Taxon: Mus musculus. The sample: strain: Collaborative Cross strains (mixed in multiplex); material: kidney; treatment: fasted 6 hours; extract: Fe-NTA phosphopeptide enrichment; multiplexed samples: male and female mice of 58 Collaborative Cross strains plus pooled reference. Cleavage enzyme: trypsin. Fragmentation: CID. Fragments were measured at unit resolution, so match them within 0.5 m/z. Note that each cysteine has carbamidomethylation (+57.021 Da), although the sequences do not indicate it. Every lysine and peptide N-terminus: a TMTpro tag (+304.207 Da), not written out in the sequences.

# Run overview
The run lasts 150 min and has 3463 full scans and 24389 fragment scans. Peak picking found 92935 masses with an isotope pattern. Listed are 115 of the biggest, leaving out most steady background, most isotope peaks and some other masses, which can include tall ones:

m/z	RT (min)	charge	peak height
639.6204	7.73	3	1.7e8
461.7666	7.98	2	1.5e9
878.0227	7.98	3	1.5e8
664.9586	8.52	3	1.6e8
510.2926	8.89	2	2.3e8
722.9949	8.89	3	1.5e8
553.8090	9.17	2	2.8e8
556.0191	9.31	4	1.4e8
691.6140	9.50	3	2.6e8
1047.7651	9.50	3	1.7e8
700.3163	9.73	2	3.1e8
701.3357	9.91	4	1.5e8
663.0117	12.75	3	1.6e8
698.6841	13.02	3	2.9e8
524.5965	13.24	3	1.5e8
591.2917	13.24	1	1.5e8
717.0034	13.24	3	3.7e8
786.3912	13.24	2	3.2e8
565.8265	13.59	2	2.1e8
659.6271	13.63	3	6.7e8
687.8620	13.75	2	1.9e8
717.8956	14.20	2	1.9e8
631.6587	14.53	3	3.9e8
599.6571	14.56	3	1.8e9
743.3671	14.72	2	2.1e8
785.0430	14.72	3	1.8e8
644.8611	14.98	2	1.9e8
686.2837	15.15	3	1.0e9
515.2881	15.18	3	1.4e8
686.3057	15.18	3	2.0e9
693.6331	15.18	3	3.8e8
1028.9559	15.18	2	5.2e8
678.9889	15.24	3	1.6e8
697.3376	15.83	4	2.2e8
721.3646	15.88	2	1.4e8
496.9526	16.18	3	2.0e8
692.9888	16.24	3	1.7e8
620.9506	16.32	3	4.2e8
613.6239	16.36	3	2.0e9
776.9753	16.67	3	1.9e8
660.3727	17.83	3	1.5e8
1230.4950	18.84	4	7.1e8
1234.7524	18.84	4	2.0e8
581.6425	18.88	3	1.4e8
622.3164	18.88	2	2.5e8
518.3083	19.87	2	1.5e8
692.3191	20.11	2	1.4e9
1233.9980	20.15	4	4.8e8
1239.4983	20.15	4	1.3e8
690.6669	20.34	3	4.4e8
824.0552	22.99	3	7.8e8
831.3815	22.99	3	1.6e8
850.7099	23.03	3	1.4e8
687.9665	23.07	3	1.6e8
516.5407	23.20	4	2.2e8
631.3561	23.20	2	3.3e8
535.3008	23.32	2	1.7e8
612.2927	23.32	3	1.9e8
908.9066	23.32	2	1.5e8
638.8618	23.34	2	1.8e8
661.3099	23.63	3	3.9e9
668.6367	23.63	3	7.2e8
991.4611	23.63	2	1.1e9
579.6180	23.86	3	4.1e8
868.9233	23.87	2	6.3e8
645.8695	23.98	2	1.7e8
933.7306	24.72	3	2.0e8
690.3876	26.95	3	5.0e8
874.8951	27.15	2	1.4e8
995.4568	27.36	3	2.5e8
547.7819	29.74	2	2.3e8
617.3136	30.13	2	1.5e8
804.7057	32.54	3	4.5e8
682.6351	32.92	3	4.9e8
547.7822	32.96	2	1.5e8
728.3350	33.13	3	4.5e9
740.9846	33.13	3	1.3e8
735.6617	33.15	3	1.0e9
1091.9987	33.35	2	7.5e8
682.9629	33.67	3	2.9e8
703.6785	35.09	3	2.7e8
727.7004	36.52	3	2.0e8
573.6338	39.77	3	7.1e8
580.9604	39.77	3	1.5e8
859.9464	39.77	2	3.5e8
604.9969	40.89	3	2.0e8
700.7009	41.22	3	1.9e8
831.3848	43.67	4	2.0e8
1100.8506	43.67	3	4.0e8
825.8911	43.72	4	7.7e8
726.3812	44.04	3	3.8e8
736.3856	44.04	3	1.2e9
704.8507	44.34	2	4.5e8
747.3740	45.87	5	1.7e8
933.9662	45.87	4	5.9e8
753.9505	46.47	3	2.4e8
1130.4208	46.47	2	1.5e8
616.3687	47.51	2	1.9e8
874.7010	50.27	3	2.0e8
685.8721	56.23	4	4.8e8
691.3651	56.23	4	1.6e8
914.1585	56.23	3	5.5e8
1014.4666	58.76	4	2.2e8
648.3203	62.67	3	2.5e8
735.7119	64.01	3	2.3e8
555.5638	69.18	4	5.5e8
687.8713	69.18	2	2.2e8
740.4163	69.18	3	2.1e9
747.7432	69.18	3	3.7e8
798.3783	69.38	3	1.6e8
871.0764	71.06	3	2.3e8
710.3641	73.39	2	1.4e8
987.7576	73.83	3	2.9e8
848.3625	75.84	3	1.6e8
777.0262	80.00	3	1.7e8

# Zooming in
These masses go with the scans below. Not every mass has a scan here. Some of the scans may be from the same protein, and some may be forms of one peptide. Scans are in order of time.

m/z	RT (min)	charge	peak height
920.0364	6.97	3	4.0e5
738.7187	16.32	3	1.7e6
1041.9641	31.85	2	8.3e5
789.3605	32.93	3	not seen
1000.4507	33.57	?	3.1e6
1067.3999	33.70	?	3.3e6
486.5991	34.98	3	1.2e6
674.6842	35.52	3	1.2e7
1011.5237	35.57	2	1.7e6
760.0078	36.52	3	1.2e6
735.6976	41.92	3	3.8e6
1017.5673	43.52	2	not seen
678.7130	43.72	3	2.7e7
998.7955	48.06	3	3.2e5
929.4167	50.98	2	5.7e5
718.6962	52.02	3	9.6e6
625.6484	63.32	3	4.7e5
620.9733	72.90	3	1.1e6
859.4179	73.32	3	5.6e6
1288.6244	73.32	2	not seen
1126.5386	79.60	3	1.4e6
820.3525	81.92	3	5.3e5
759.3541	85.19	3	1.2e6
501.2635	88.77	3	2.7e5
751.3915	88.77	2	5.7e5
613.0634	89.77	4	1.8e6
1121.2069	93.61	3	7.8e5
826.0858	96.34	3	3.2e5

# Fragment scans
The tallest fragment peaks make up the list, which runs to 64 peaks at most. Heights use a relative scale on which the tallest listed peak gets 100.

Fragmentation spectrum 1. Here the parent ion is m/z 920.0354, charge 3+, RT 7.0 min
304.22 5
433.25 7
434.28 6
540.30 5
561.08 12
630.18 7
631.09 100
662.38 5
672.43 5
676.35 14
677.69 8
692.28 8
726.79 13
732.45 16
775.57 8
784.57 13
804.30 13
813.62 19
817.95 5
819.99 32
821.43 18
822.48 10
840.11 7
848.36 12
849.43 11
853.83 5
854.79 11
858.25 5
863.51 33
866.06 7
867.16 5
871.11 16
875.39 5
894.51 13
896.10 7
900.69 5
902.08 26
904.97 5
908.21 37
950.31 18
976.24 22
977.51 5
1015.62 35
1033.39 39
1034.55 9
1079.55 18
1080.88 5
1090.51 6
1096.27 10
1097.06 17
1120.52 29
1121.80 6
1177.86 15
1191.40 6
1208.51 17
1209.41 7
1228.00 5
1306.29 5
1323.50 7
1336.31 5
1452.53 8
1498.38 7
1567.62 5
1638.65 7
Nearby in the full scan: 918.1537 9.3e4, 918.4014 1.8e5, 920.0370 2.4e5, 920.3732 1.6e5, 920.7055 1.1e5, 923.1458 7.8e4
Candidates:
  EEEEEEEDEDASGGDQDQEER - confident, 99%
Peak annotations:
304.22,y2
433.25,y3
676.35,y5
804.30,y6
976.24,y8
1033.39,y9
1120.52,y10
1191.40,y11
904.97,y16^2+
692.28,b3
821.43,b4
950.31,b5
1079.55,b6
1208.51,b7
1323.50,b8
1452.53,b9
726.79,b9^2+
1567.62,b10
784.57,b10^2+
1638.65,b11
819.99,b11^2+
863.51,b12^2+
1228.00,b19^2+
561.08,y4 or y10^2+
775.57,b10-H2O^2+ or y14^2+
854.79,b12-H2O^2+ or b12-NH3^2+
822.48,b4 iso1
1034.55,y9 iso1
1209.41,b7 iso1

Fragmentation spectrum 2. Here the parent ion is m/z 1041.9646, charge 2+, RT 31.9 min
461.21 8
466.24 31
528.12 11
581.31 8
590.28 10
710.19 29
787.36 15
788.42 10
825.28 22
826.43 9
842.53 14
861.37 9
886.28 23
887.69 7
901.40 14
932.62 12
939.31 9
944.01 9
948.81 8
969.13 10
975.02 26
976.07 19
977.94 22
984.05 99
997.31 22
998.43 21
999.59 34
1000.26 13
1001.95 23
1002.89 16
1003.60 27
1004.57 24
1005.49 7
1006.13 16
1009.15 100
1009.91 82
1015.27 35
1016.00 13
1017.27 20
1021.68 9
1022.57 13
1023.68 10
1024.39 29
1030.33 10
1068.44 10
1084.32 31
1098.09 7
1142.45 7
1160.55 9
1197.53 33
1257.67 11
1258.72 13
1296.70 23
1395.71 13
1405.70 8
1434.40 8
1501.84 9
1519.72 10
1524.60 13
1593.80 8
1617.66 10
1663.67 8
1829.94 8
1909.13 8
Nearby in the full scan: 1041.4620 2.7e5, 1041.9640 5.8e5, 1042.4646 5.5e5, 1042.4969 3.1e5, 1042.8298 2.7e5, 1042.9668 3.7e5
Candidates:
  SS[Phospho]EVVLSGDDEDYQR - probable, 85%
  S[Phospho]SEVVLSGDDEDYQR - unlikely, 15%
The doubt is over which residue is modified.
Peak annotations (best match):
466.24,y3
581.31,y4
710.19,y5
825.28,y6
997.31,y8
1084.32,y9
1197.53,y10
1296.70,y11
1395.71,y12
1524.60,y13
787.36,b4
886.28,b5
999.59,b6
1258.72,b9
1617.66,b12
1593.80,y14-H3PO4
461.21,b2-H3PO4
590.28,b3-H3PO4
901.40,b6-H3PO4
1068.44,b7-H2O
1160.55,b9-H3PO4
1519.72,b12-H3PO4
826.43,y6 iso1

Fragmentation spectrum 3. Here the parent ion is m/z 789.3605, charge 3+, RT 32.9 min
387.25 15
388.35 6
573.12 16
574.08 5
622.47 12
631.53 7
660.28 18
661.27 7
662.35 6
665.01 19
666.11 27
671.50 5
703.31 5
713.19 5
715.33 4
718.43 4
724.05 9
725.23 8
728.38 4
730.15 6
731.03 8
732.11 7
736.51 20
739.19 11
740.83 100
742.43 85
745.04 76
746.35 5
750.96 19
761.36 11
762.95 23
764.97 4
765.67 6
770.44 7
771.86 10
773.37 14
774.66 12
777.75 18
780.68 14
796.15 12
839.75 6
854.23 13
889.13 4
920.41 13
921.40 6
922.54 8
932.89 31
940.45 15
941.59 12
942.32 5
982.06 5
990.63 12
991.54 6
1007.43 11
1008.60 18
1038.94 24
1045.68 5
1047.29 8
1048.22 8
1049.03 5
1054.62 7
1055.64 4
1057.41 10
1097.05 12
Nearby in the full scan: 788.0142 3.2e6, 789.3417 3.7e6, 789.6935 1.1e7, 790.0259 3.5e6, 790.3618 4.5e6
Candidates:
  ASYSGTS[Phospho]PSHSFISGEPDR - likely, 70%
  ASYSGT[Phospho]SPSHSFISGEPDR - unlikely, 10%
  ASYSGTSPS[Phospho]HSFISGEPDR - unlikely, 10%
The doubt is over which residue is modified.
Peak annotations (best match):
387.25,y3
660.28,y6
773.37,y7
920.41,y8
1007.43,y9
665.01,y12^2+
770.44,b5
724.05,b11^2+
990.63,b16^2+
1038.94,b17^2+
940.45,b7-H3PO4
631.53,b10-H3PO4^2+
742.43,a5
573.12,y5 or y10^2+
661.27,y6 iso1
921.40,y8 iso1

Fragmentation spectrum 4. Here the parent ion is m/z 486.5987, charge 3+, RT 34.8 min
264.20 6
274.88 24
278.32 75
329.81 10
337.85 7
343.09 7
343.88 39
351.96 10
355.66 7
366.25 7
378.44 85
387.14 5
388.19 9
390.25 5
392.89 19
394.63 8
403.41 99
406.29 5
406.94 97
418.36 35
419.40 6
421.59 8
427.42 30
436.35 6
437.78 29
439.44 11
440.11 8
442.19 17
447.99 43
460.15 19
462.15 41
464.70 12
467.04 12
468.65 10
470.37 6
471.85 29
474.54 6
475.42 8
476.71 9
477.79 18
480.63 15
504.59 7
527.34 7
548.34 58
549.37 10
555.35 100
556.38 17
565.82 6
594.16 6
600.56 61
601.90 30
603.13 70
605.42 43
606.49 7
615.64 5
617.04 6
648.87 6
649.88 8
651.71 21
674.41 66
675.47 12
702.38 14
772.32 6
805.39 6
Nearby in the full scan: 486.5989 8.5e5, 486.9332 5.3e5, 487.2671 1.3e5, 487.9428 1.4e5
Candidates:
  IHMS[Phospho]GPK - likely, 70%
Peak annotations:
548.34,y2
274.88,y2^2+
605.42,y3
772.32,y4
418.36,b1
555.35,b2
278.32,b2^2+
343.88,b3^2+
427.42,b4^2+
337.85,y4-H3PO4^2+
805.39,y5-H3PO4
403.41,y5-H3PO4^2+
471.85,y6-H3PO4^2+
378.44,b4-H3PO4^2+
406.94,b5-H3PO4^2+
390.25,a1
527.34,a2
480.63,p-H2O^3+
419.40,b1 iso1
549.37,y2 iso1
556.38,b2 iso1
606.49,y3 iso1

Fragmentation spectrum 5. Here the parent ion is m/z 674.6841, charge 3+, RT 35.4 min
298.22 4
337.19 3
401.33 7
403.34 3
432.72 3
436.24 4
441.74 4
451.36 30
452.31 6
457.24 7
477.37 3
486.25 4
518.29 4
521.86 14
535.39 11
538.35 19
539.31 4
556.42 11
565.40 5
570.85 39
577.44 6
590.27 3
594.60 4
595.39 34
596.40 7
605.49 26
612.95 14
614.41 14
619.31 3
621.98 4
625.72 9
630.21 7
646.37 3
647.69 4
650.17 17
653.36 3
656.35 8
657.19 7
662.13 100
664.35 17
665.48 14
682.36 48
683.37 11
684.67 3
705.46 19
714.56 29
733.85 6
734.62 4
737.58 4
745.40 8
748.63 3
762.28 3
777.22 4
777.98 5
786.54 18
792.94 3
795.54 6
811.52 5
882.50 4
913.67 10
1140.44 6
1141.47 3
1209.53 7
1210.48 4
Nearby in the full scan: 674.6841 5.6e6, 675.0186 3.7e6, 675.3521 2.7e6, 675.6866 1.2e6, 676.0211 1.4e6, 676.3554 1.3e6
Candidates:
  GGVTGS[Phospho]PEASISGSK - confident, 98%
Peak annotations:
451.36,y1
538.35,y2
595.39,y3
682.36,y4
795.54,y5
882.50,y6
477.37,y7^2+
590.27,y9^2+
518.29,b3
619.31,b4
535.39,b8^2+
1140.44,b9
570.85,b9^2+
614.41,b10^2+
714.56,b12^2+
786.54,b14^2+
577.44,y3-H2O
664.35,y4-H2O
653.36,y11-H3PO4^2+
401.33,b2-H2O
745.40,b6-H3PO4
486.25,b8-H3PO4^2+
521.86,b9-H3PO4^2+
1209.53,b10-H2O
565.40,b10-H3PO4^2+
605.49,b10-H2O^2+
621.98,b11-H3PO4^2+
662.13,b11-H2O^2+
705.46,b12-H2O^2+
737.58,b14-H3PO4^2+
452.31,y1 iso1
539.31,y2 iso1
596.40,y3 iso1
683.37,y4 iso1
1141.47,b9 iso1
1210.48,b10-H2O iso1

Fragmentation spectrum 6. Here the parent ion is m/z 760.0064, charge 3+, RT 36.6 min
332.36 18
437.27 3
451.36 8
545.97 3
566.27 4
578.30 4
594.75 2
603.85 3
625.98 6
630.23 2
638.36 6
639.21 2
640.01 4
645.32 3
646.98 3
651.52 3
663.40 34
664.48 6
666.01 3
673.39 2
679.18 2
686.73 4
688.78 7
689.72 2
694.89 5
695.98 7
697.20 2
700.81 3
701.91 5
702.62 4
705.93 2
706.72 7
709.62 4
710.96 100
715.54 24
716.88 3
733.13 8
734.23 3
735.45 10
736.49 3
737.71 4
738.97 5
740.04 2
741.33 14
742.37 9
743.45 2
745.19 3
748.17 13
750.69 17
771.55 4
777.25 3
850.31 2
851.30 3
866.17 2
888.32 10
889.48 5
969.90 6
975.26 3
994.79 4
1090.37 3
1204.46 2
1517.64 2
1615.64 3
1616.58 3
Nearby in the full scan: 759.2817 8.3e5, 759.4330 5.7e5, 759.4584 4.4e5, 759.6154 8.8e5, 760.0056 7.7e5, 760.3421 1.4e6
Candidates:
  DSAYFSDNDS[Phospho]EPDK - confident, 98%
Peak annotations:
451.36,y1
566.27,y2
663.40,y3
332.36,y3^2+
594.75,y7^2+
695.98,y9^2+
578.30,b3
741.33,b4
888.32,b5
1204.46,b8
1615.64,b11
645.32,y3-H2O
646.98,y9-H3PO4^2+
694.89,b10-H3PO4^2+
1517.64,b11-H3PO4
664.48,y3 iso1
889.48,b5 iso1
1616.58,b11 iso1

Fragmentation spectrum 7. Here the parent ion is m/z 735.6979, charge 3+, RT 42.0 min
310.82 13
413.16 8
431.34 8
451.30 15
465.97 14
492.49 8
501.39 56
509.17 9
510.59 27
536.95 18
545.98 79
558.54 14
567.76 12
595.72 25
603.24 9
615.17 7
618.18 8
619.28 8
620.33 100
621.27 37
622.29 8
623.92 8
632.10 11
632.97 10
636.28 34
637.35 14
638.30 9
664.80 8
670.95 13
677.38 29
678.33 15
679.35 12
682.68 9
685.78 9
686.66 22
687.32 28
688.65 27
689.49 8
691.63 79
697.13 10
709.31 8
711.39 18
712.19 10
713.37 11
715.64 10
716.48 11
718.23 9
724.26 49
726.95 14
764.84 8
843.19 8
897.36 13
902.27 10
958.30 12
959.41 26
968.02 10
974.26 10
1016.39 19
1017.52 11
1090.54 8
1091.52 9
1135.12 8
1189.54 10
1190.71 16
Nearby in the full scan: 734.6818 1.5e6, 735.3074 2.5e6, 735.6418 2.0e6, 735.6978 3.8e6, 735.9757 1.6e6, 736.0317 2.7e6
Candidates:
  LSMPQSAAVNTT[Phospho]PPHNR - likely, 80%
  LSMPQSAAVNT[Phospho]TPPHNR - unlikely, 10%
The doubt is over which residue is modified.
Peak annotations (best match):
620.33,y5
310.82,y5^2+
902.27,y7
1016.39,y8
558.54,y9^2+
567.76,y15^3+
636.28,b3
1090.54,b8
545.98,b8^2+
1189.54,b9
959.41,b15^2+
603.24,y5-NH3
623.92,y12-H3PO4^2+
618.18,b3-H2O
536.95,b8-H2O^2+
509.17,y8^2+ or y9-H3PO4^2+
621.27,y5 iso1
637.35,b3 iso1
1017.52,y8 iso1

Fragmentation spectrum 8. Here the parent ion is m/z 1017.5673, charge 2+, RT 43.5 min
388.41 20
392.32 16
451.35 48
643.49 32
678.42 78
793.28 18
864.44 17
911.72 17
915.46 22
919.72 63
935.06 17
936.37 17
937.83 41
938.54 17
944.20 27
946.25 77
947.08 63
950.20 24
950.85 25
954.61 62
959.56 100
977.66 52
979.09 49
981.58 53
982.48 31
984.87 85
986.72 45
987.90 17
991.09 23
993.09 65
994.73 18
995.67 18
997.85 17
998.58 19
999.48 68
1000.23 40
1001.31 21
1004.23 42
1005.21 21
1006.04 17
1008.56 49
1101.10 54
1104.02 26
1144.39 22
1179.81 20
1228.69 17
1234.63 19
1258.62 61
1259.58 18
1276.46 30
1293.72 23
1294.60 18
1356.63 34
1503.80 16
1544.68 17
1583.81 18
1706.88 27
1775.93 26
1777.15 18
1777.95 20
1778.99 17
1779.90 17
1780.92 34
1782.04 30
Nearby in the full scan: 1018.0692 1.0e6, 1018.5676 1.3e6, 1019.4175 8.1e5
Candidates:
  RLS[Phospho]AGTTVADVQK - likely, 70%
  RLSAGTT[Phospho]VADVQK - unlikely, 10%
The doubt is over which residue is modified.
Peak annotations (best match):
451.35,y1
678.42,y3
793.28,y4
864.44,y5
1293.72,y10
1356.63,b10
1583.81,b12
643.49,b3-H3PO4
1258.62,b10-H3PO4
1008.56,p-H2O^2+
1259.58,b10-H3PO4 iso1
1294.60,y10 iso1

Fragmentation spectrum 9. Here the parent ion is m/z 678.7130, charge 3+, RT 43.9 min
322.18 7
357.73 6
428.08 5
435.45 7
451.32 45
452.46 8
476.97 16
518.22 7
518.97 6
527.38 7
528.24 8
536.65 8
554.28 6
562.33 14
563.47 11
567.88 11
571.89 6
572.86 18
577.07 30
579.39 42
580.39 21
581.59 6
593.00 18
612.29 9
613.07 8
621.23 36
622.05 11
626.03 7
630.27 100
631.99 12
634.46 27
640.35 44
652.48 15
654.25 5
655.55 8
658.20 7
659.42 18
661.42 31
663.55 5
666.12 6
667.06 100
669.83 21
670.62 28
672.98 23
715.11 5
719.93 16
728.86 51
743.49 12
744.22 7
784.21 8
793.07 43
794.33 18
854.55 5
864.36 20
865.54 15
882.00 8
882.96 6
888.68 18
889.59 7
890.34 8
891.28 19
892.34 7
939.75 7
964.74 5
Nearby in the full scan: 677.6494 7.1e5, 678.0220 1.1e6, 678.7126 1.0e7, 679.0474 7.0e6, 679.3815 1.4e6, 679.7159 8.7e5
Candidates:
  RLS[Phospho]AGTTVADVQK - likely, 75%
  RLSAGTT[Phospho]VADVQK - unlikely, 15%
The doubt is over which residue is modified.
Peak annotations (best match):
451.32,y1
579.39,y2
864.36,y5
621.23,b9^2+
728.86,b11^2+
562.33,y2-NH3
322.18,b3-H3PO4^2+
794.33,b4-H2O
357.73,b4-H3PO4^2+
630.27,b10-H3PO4^2+
669.83,b10-H2O^2+
743.49,b12-H3PO4^2+
536.65,b7^2+ or b8-H3PO4^2+
612.29,y9^2+ or b9-H2O^2+
672.98,p-H2O^3+
452.46,y1 iso1
580.39,y2 iso1

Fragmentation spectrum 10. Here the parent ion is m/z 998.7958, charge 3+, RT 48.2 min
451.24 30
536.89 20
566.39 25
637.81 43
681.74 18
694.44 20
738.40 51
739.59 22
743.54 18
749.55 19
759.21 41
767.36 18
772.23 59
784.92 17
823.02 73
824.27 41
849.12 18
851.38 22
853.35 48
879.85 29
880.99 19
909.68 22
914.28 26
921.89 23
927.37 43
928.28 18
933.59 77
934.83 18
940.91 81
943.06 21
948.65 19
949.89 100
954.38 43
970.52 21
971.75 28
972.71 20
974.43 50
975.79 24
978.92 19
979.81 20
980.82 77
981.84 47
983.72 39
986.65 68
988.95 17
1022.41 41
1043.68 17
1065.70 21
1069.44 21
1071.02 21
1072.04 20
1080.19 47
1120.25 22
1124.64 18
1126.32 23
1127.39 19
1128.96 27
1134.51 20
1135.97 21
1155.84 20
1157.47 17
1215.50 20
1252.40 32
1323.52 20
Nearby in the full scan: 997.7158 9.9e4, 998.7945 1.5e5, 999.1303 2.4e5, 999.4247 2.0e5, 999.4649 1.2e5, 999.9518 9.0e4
Candidates:
  SLTHLTDSDIEQGGS[Phospho]SEDGDKD - likely, 80%
  SLTHLTDSDIEQGGSS[Phospho]EDGDKD - unlikely, 20%
The doubt is over which residue is modified.
Peak annotations (best match):
566.39,y2
738.40,y4
853.35,y5
1069.44,y7
743.54,b4
536.89,b7^2+
637.81,b9^2+
694.44,b10^2+
759.21,b11^2+
823.02,b12^2+
851.38,b13^2+
879.85,b14^2+
1128.96,b18^2+
1157.47,b19^2+
1215.50,b20^2+
970.52,y16-H3PO4^2+
1022.41,b17-H3PO4^2+
1080.19,b18-H3PO4^2+
739.59,y4 iso1

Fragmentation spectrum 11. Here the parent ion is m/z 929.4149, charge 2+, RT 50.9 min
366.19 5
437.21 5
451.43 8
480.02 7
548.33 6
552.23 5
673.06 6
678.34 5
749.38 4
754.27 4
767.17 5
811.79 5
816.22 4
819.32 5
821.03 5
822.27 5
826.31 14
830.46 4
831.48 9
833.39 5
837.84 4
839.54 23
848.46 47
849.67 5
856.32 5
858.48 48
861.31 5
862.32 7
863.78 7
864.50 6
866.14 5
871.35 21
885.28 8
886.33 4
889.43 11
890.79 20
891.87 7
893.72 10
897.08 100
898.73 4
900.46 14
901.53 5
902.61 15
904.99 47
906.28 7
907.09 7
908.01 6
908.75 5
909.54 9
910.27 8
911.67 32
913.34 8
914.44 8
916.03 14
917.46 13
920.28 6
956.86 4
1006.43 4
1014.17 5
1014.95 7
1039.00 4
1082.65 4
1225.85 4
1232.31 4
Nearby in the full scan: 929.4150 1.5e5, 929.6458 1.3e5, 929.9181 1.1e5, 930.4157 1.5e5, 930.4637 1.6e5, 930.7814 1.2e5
Candidates:
  M[Oxidation]LLAS[Phospho]TSSDDFDR - possible, 40%
  M[Oxidation]LLASTS[Phospho]SDDFDR - unlikely, 25%
  M[Oxidation]LLAST[Phospho]SSDDFDR - unlikely, 15%
  M[Oxidation]LLASTSS[Phospho]DDFDR - unlikely, 5%
The doubt is over which residue is modified.
Peak annotations (best match):
437.21,y3
552.23,y4
754.27,y6
678.34,b3
749.38,b4
1006.43,b7-H3PO4

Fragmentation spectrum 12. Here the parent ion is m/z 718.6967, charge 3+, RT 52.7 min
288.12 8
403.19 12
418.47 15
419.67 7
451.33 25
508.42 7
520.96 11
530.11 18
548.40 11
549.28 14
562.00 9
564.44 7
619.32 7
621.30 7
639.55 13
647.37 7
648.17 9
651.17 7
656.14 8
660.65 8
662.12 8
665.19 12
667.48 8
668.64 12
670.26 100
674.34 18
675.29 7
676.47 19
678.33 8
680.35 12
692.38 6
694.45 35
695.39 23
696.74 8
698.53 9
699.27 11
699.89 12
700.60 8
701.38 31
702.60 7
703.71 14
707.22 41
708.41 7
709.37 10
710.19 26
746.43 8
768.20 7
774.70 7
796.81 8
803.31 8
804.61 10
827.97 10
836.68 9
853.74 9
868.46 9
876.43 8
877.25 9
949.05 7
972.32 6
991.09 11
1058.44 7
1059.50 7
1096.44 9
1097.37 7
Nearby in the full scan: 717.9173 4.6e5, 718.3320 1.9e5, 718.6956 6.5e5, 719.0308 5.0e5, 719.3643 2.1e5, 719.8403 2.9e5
Candidates:
  LPSGSGPASPTT[Phospho]GSAVDIR - unlikely, 30%
  LPSGSGPASPTTGS[Phospho]AVDIR - unlikely, 25%
  LPSGSGPASPT[Phospho]TGSAVDIR - unlikely, 15%
  LPSGSGPAS[Phospho]PTTGSAVDIR - unlikely, 15%
The doubt is over which residue is modified.
Peak annotations (best match):
288.12,y2
403.19,y3
1096.44,y10
676.47,y13^2+
418.47,b1
746.43,b5
803.31,b6
1058.44,b9
530.11,b9^2+
876.43,b16^2+
667.48,y13-H2O^2+
656.14,y14-H3PO4^2+
520.96,b9-H2O^2+
670.26,b12-H3PO4^2+
1097.37,y10 iso1

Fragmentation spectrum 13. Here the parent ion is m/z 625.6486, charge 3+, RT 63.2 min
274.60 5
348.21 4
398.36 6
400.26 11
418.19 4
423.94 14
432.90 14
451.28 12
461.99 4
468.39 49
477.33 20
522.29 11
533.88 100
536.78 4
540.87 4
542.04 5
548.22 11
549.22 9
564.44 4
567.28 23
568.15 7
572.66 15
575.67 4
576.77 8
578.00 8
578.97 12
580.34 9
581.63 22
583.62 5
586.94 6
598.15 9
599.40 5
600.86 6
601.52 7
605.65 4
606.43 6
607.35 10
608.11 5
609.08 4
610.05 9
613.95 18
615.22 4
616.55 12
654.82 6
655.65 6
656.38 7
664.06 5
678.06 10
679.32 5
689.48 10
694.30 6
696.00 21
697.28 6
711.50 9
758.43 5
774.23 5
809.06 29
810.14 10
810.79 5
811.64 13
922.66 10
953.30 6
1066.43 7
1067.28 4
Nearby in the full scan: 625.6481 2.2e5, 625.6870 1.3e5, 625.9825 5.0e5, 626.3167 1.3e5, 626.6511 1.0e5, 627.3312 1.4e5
Candidates:
  NAGFTSALLES[Phospho]PQR - confident, 99%
Peak annotations:
400.26,y3
567.28,y4
922.66,y7
461.99,y7^2+
540.87,y9^2+
694.30,b4
477.33,b7^2+
533.88,b8^2+
679.32,y5-NH3
711.50,y6-H3PO4
468.39,b7-H2O^2+
581.63,b9-H2O^2+
689.48,b11-H3PO4^2+
568.15,y4 iso1

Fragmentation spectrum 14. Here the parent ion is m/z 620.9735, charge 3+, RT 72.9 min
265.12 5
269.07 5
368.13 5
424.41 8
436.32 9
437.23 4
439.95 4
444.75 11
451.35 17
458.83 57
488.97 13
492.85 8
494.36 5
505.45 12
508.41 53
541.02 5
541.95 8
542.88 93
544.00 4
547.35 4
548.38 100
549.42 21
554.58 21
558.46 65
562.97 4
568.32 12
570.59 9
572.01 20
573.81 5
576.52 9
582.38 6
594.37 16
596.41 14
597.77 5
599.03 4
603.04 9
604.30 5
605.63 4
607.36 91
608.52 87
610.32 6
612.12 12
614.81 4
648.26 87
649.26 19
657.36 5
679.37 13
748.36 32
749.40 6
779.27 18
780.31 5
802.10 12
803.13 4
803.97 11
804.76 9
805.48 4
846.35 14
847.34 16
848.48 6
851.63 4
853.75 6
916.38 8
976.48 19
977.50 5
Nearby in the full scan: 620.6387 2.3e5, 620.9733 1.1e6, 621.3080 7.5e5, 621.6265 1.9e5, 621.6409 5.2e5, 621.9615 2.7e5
Candidates:
  MPDMHVS[Phospho]MPK - confident, 99%
Peak annotations:
451.35,y1
548.38,y2
679.37,y3
846.35,y4
541.95,y6^2+
607.36,y7^2+
436.32,b1
648.26,b3
779.27,b4
916.38,b5
458.83,b5^2+
508.41,b6^2+
748.36,y4-H3PO4
424.41,y5-H3PO4^2+
492.85,y6-H3PO4^2+
558.46,y7-H3PO4^2+
542.88,b7-H3PO4^2+
549.42,y2 iso1
649.26,b3 iso1
749.40,y4-H3PO4 iso1
780.31,b4 iso1

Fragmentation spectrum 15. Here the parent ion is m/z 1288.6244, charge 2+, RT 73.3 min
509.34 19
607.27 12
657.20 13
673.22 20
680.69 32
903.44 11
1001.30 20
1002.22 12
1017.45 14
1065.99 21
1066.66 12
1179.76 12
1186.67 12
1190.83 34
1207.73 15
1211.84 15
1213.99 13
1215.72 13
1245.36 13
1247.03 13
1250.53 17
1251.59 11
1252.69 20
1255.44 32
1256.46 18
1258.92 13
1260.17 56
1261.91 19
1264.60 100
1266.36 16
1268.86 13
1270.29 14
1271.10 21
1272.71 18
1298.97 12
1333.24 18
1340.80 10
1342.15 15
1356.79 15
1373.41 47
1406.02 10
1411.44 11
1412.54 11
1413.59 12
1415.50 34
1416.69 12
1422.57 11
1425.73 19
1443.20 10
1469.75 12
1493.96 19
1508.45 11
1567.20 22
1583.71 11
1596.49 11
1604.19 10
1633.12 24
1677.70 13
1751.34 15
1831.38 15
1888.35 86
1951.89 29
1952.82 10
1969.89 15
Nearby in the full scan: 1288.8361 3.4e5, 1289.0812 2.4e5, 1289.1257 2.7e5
Candidates:
  TCLSEGNPYVSSALSVPAS[Phospho]PR - probable, 90%
Peak annotations:
607.27,y5
1250.53,y12
1413.59,y13
1066.66,b7
1425.73,b10
1969.89,b16
509.34,y5-H3PO4
1583.71,y16-H3PO4
1951.89,b16-H2O
1251.59,y12 iso1
1952.82,b16-H2O iso1

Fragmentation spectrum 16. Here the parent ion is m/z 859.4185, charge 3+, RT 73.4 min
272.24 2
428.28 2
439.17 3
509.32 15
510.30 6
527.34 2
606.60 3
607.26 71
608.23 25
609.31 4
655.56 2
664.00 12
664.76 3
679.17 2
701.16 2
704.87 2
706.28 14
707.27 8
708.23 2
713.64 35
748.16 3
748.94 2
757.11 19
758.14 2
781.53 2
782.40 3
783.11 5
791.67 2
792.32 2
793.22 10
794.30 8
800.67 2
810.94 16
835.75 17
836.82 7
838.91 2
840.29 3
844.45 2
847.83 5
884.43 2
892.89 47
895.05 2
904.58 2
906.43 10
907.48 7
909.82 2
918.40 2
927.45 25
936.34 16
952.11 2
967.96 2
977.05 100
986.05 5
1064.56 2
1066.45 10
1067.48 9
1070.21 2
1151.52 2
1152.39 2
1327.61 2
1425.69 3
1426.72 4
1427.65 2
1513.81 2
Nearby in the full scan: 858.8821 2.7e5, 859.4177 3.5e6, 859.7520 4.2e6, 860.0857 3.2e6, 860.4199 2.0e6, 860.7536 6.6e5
The same neutral mass as scan 15, in a different charge state and at about the same time. Shared peaks include that scan's b7, b10 and y5.
Candidates:
  TCLSEGNPYVSSALSVPAS[Phospho]PR - confident, 99%
Peak annotations:
439.17,y3
607.26,y5
706.28,y6
793.22,y7
906.43,y8
1064.56,y10
1151.52,y11
1066.45,b7
664.00,b9^2+
1425.69,b10
713.64,b10^2+
757.11,b11^2+
835.75,b13^2+
892.89,b14^2+
936.34,b15^2+
509.32,y5-H3PO4
527.34,y11-H3PO4^2+
927.45,b15-H2O^2+ or b15-NH3^2+
907.48,y8 iso1

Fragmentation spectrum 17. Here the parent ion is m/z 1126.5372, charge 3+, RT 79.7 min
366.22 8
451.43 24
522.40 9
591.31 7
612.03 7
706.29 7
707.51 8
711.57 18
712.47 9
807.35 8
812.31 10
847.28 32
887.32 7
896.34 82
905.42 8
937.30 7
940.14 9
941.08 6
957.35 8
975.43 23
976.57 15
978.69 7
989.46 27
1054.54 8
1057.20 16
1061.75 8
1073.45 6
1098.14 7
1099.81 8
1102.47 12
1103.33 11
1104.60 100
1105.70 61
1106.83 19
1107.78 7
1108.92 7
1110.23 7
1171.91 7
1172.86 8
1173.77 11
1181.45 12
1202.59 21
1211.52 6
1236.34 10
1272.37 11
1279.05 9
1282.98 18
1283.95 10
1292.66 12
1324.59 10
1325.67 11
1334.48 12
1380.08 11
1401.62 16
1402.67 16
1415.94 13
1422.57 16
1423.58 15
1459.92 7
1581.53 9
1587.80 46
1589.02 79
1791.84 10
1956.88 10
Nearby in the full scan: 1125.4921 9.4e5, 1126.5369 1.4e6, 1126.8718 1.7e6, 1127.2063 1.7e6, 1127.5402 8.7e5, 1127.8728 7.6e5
Candidates:
  GSYVTYEPAEGEPSAILQM[Oxidation]ETDS[Phospho]AK - likely, 70%
  GSYVTYEPAEGEPSAILQM[Oxidation]ET[Phospho]DSAK - unlikely, 25%
The doubt is over which residue is modified.
Peak annotations (best match):
451.43,y1
522.40,y2
905.42,y5
1181.45,y7
1422.57,y9
847.28,y12^2+
896.34,y13^2+
989.46,y15^2+
711.57,b4
812.31,b5
975.43,b6
1104.60,b7
1401.62,b10
1587.80,b12
978.69,b16^2+
1172.86,b19^2+
706.29,y4-H3PO4
807.35,y5-H3PO4
1211.52,y8-H3PO4
1292.66,y8-NH3
1324.59,y9-H3PO4
940.14,y15-H3PO4^2+
1459.92,y24-H3PO4^2+
957.35,b6-H2O
1380.08,b23-H3PO4^2+
1334.48,y21^2+ or y22-H3PO4^2+
712.47,b4 iso1
976.57,b6 iso1
1105.70,b7 iso1
1402.67,b10 iso1
1423.58,y9 iso1

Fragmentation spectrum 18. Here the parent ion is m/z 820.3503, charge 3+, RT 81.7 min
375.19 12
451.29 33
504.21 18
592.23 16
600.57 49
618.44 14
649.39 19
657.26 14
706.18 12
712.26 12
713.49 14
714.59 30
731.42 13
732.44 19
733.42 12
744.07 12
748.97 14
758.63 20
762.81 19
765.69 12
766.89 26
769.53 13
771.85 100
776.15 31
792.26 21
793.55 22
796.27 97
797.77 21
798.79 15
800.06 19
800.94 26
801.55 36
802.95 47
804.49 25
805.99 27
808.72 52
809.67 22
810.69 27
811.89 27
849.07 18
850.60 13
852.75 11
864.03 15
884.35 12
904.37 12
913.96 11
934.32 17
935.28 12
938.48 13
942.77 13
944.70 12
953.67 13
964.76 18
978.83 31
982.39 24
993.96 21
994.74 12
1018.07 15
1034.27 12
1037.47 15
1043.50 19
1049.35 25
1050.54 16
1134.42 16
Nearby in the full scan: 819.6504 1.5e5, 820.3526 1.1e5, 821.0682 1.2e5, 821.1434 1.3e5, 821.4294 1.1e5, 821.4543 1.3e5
Candidates:
  NFS[Phospho]CGSMELDDSDLESLR - likely, 80%
  NFSCGS[Phospho]MELDDSDLESLR - unlikely, 10%
The doubt is over which residue is modified.
Peak annotations (best match):
375.19,y3
504.21,y4
732.44,y6
934.32,y8
1049.35,y9
864.03,y15^2+
978.83,b14^2+
714.59,b10-H3PO4^2+
771.85,b11-H3PO4^2+
993.96,b15-H3PO4^2+
1037.47,b6 or b16-H3PO4^2+
935.28,y8 iso1
1050.54,y9 iso1

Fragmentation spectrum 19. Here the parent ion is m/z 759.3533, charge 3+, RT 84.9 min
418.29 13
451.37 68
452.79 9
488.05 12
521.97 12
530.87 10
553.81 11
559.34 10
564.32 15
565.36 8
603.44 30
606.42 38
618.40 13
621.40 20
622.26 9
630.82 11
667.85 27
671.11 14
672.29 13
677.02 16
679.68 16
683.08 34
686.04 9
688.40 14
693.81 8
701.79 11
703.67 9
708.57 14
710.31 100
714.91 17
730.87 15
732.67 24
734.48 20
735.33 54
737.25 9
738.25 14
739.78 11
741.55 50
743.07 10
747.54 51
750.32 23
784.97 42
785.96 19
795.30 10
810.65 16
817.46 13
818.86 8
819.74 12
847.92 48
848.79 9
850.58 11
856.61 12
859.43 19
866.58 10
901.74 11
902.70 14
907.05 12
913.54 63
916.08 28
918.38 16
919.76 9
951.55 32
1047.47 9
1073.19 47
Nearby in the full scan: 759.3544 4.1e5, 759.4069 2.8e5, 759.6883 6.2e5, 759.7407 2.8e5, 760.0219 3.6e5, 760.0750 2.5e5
Candidates:
  ITVNGDS[Phospho]SAETEELANEI - possible, 50%
  ITVNGDSS[Phospho]AETEELANEI - unlikely, 35%
The doubt is over which residue is modified.
Peak annotations (best match):
559.34,y5
688.40,y6
817.46,y7
918.38,y8
1047.47,y9
418.29,b1
618.40,b3
859.43,b13^2+
916.08,b14^2+
951.55,b15^2+
1073.19,b17^2+
606.42,b9-H2O^2+
630.82,b10-H3PO4^2+
810.65,b13-H3PO4^2+
902.70,b15-H3PO4^2+

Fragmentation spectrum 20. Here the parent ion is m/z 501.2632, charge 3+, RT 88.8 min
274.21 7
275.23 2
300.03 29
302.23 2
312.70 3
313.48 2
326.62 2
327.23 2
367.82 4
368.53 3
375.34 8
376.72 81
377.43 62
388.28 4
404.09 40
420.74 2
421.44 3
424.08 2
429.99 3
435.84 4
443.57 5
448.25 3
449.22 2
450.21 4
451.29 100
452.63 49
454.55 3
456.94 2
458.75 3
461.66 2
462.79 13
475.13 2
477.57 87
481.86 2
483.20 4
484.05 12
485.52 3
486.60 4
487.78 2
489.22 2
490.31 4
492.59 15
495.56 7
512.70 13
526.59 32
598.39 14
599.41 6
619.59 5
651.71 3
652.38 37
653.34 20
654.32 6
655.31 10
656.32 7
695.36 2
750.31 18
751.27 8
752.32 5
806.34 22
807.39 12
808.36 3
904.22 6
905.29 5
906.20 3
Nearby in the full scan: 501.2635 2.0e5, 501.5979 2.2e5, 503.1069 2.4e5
Candidates:
  FS[Phospho]MPGFK - confident, 99%
Peak annotations:
451.29,y1
598.39,y2
300.03,y2^2+
655.31,y3
376.72,y4^2+
750.31,b3
452.63,b5^2+
526.59,b6^2+
652.38,b3-H3PO4
375.34,b4-H3PO4^2+
806.34,b5-H3PO4
404.09,b5-H3PO4^2+
477.57,b6-H3PO4^2+
599.41,y2 iso1
653.34,b3-H3PO4 iso1
751.27,b3 iso1
807.39,b5-H3PO4 iso1

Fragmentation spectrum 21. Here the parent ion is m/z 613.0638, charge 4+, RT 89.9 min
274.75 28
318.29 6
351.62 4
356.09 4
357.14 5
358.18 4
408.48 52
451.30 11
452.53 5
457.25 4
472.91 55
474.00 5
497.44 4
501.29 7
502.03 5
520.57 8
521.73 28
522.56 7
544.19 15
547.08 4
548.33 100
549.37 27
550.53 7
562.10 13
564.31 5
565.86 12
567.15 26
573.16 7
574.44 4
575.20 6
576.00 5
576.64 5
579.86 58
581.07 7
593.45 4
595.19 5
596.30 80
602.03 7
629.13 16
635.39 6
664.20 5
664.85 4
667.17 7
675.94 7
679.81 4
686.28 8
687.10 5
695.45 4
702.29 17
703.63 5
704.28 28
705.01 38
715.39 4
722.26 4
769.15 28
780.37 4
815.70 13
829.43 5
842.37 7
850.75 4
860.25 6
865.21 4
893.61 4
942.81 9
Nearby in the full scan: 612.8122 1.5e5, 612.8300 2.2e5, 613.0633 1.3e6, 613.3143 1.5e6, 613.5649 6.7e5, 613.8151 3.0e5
Candidates:
  AS[Phospho]LGSLEGEVEAEASSPK - possible, 55%
  ASLGS[Phospho]LEGEVEAEASSPK - possible, 40%
The doubt is over which residue is modified.
Peak annotations (best match):
451.30,y1
548.33,y2
274.75,y2^2+
635.39,y3
562.10,y8^2+
675.94,y10^2+
769.15,y12^2+
521.73,b7^2+
702.29,b5-H3PO4
565.86,b9-H3PO4^2+
715.39,b12-H3PO4^2+
815.70,b14-H3PO4^2+
704.28,y11^2+ or y4-H2O
549.37,y2 iso1

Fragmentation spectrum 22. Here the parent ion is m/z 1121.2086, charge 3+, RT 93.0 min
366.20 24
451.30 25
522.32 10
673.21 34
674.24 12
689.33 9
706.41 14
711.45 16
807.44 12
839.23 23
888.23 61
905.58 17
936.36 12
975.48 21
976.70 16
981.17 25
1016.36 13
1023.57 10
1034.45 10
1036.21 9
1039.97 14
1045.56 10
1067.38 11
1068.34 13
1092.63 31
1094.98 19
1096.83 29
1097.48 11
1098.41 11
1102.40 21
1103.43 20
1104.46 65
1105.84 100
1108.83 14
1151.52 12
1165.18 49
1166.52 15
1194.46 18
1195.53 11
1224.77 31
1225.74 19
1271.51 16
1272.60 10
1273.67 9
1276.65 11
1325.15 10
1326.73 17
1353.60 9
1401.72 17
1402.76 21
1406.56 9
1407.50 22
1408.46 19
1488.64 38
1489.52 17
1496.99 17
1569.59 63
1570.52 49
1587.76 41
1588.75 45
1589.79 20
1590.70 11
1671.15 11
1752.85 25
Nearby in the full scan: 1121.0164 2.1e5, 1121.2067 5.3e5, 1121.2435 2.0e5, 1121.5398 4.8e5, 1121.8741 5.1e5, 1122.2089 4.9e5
Candidates:
  GSYVTYEPAEGEPSAILQMETDS[Phospho]AK - probable, 95%
Peak annotations:
451.30,y1
522.32,y2
689.33,y3
1034.45,y6
1406.56,y9
888.23,y13^2+
981.17,y15^2+
1045.56,y16^2+
1194.46,y19^2+
975.48,b6
1104.46,b7
1401.72,b10
1587.76,b12
706.41,y4-H3PO4
807.44,y5-H3PO4
1016.36,y6-H2O
711.45,b4 or y10-H3PO4^2+
839.23,y12^2+ or y13-H3PO4^2+
1588.75,b12 iso1

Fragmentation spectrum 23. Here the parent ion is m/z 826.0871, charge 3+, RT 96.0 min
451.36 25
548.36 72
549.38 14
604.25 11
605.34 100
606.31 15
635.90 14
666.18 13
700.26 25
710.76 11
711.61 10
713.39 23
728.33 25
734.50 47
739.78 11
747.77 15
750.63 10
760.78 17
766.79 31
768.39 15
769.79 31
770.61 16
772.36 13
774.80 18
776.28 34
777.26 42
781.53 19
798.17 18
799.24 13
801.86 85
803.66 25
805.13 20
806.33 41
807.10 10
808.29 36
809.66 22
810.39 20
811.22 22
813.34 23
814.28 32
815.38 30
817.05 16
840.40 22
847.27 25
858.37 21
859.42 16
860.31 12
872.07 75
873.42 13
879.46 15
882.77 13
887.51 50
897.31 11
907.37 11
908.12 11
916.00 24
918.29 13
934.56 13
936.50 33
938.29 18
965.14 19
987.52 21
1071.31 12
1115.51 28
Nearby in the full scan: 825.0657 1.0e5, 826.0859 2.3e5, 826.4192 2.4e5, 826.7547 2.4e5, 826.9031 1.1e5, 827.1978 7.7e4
Candidates:
  GPQIS[Phospho]APSMDFNLEGPK - likely, 70%
  GPQISAPS[Phospho]MDFNLEGPK - unlikely, 30%
The doubt is over which residue is modified.
Peak annotations (best match):
451.36,y1
548.36,y2
605.34,y3
734.50,y4
769.79,y11^2+
700.26,b4
938.29,b6
872.07,b13^2+
936.50,b14^2+
965.14,b15^2+
635.90,b10-H3PO4^2+
806.33,b12-H2O^2+
887.51,b14-H3PO4^2+
916.00,b15-H3PO4^2+
549.38,y2 iso1
606.31,y3 iso1

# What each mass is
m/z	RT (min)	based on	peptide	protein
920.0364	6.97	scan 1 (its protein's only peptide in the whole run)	EEEEEEEDEDASGGDQDQEER	Rad21 (rests on one peptide)
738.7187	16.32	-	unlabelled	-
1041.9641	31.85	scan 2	SS[Phospho]EVVLSGDDEDYQR (site uncertain)	Ahnak
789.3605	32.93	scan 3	ASYSGTS[Phospho]PSHSFISGEPDR (site uncertain)	Phldb2
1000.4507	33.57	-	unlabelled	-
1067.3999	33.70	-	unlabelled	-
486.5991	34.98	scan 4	IHMS[Phospho]GPK (uncertain)	Ahnak, if the peptide is right
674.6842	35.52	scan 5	GGVTGS[Phospho]PEASISGSK	Ahnak
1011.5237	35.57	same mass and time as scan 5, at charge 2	GGVTGS[Phospho]PEASISGSK	Ahnak
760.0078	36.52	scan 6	DSAYFSDNDS[Phospho]EPDK	Lmtk2
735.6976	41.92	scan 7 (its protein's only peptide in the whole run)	LSMPQSAAVNTT[Phospho]PPHNR (site uncertain)	Ralgapb (rests on one peptide)
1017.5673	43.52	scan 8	RLS[Phospho]AGTTVADVQK (site uncertain)	Phldb2
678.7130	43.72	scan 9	RLS[Phospho]AGTTVADVQK (site uncertain)	Phldb2
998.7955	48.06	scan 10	SLTHLTDSDIEQGGS[Phospho]SEDGDKD (site uncertain)	Lmtk2
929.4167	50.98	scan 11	M[Oxidation]LLAS[Phospho]TSSDDFDR (site uncertain)	Phldb2
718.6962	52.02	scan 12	LPSGSGPASPTT[Phospho]GSAVDIR (site uncertain)	Ahnak
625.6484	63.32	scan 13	NAGFTSALLES[Phospho]PQR	Lmtk2
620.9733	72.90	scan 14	MPDMHVS[Phospho]MPK	Ahnak
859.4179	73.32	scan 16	TCLSEGNPYVSSALSVPAS[Phospho]PR	Phldb2
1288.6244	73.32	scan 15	TCLSEGNPYVSSALSVPAS[Phospho]PR	Phldb2
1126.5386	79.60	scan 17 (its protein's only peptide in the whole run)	GSYVTYEPAEGEPSAILQM[Oxidation]ETDS[Phospho]AK (site uncertain)	Smagp (rests on one peptide)
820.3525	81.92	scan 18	NFS[Phospho]CGSMELDDSDLESLR (site uncertain)	Phldb2
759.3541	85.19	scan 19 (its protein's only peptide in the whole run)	ITVNGDS[Phospho]SAETEELANEI (site uncertain)	Naa15 (rests on one peptide)
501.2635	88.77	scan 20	FS[Phospho]MPGFK	Ahnak
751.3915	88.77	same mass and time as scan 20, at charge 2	FS[Phospho]MPGFK	Ahnak
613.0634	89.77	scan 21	AS[Phospho]LGSLEGEVEAEASSPK (site uncertain)	Ahnak
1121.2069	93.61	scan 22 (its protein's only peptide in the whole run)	GSYVTYEPAEGEPSAILQMETDS[Phospho]AK	Smagp (rests on one peptide)
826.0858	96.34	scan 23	GPQIS[Phospho]APSMDFNLEGPK (site uncertain)	Ahnak

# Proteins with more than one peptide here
- Scans 2, 5, 12, 14, 20, 21 and 23: 7 peptides of AHNAK nucleoprotein (Ahnak, E9Q616). These scans cover residues 110-124, 209-227, 1261-1267, 3011-3020, 5224-5240, 5499-5513 and 5521-5538 of its 5656 residues. Scan 4 may belong here too.
- Scans 3, 8, 9, 11, 15, 16 and 18: 5 peptides of Pleckstrin homology-like domain family B member 2 (Phldb2, Q8K1N2). These scans cover residues 315-335, 340-371, 378-395 and 463-475 of its 1249 residues.
- Scans 6, 10 and 13: 3 peptides of Serine/threonine-protein kinase LMTK2 (Lmtk2, Q3TYD6). These scans cover residues 732-745, 1071-1084 and 1450-1471 of its 1471 residues.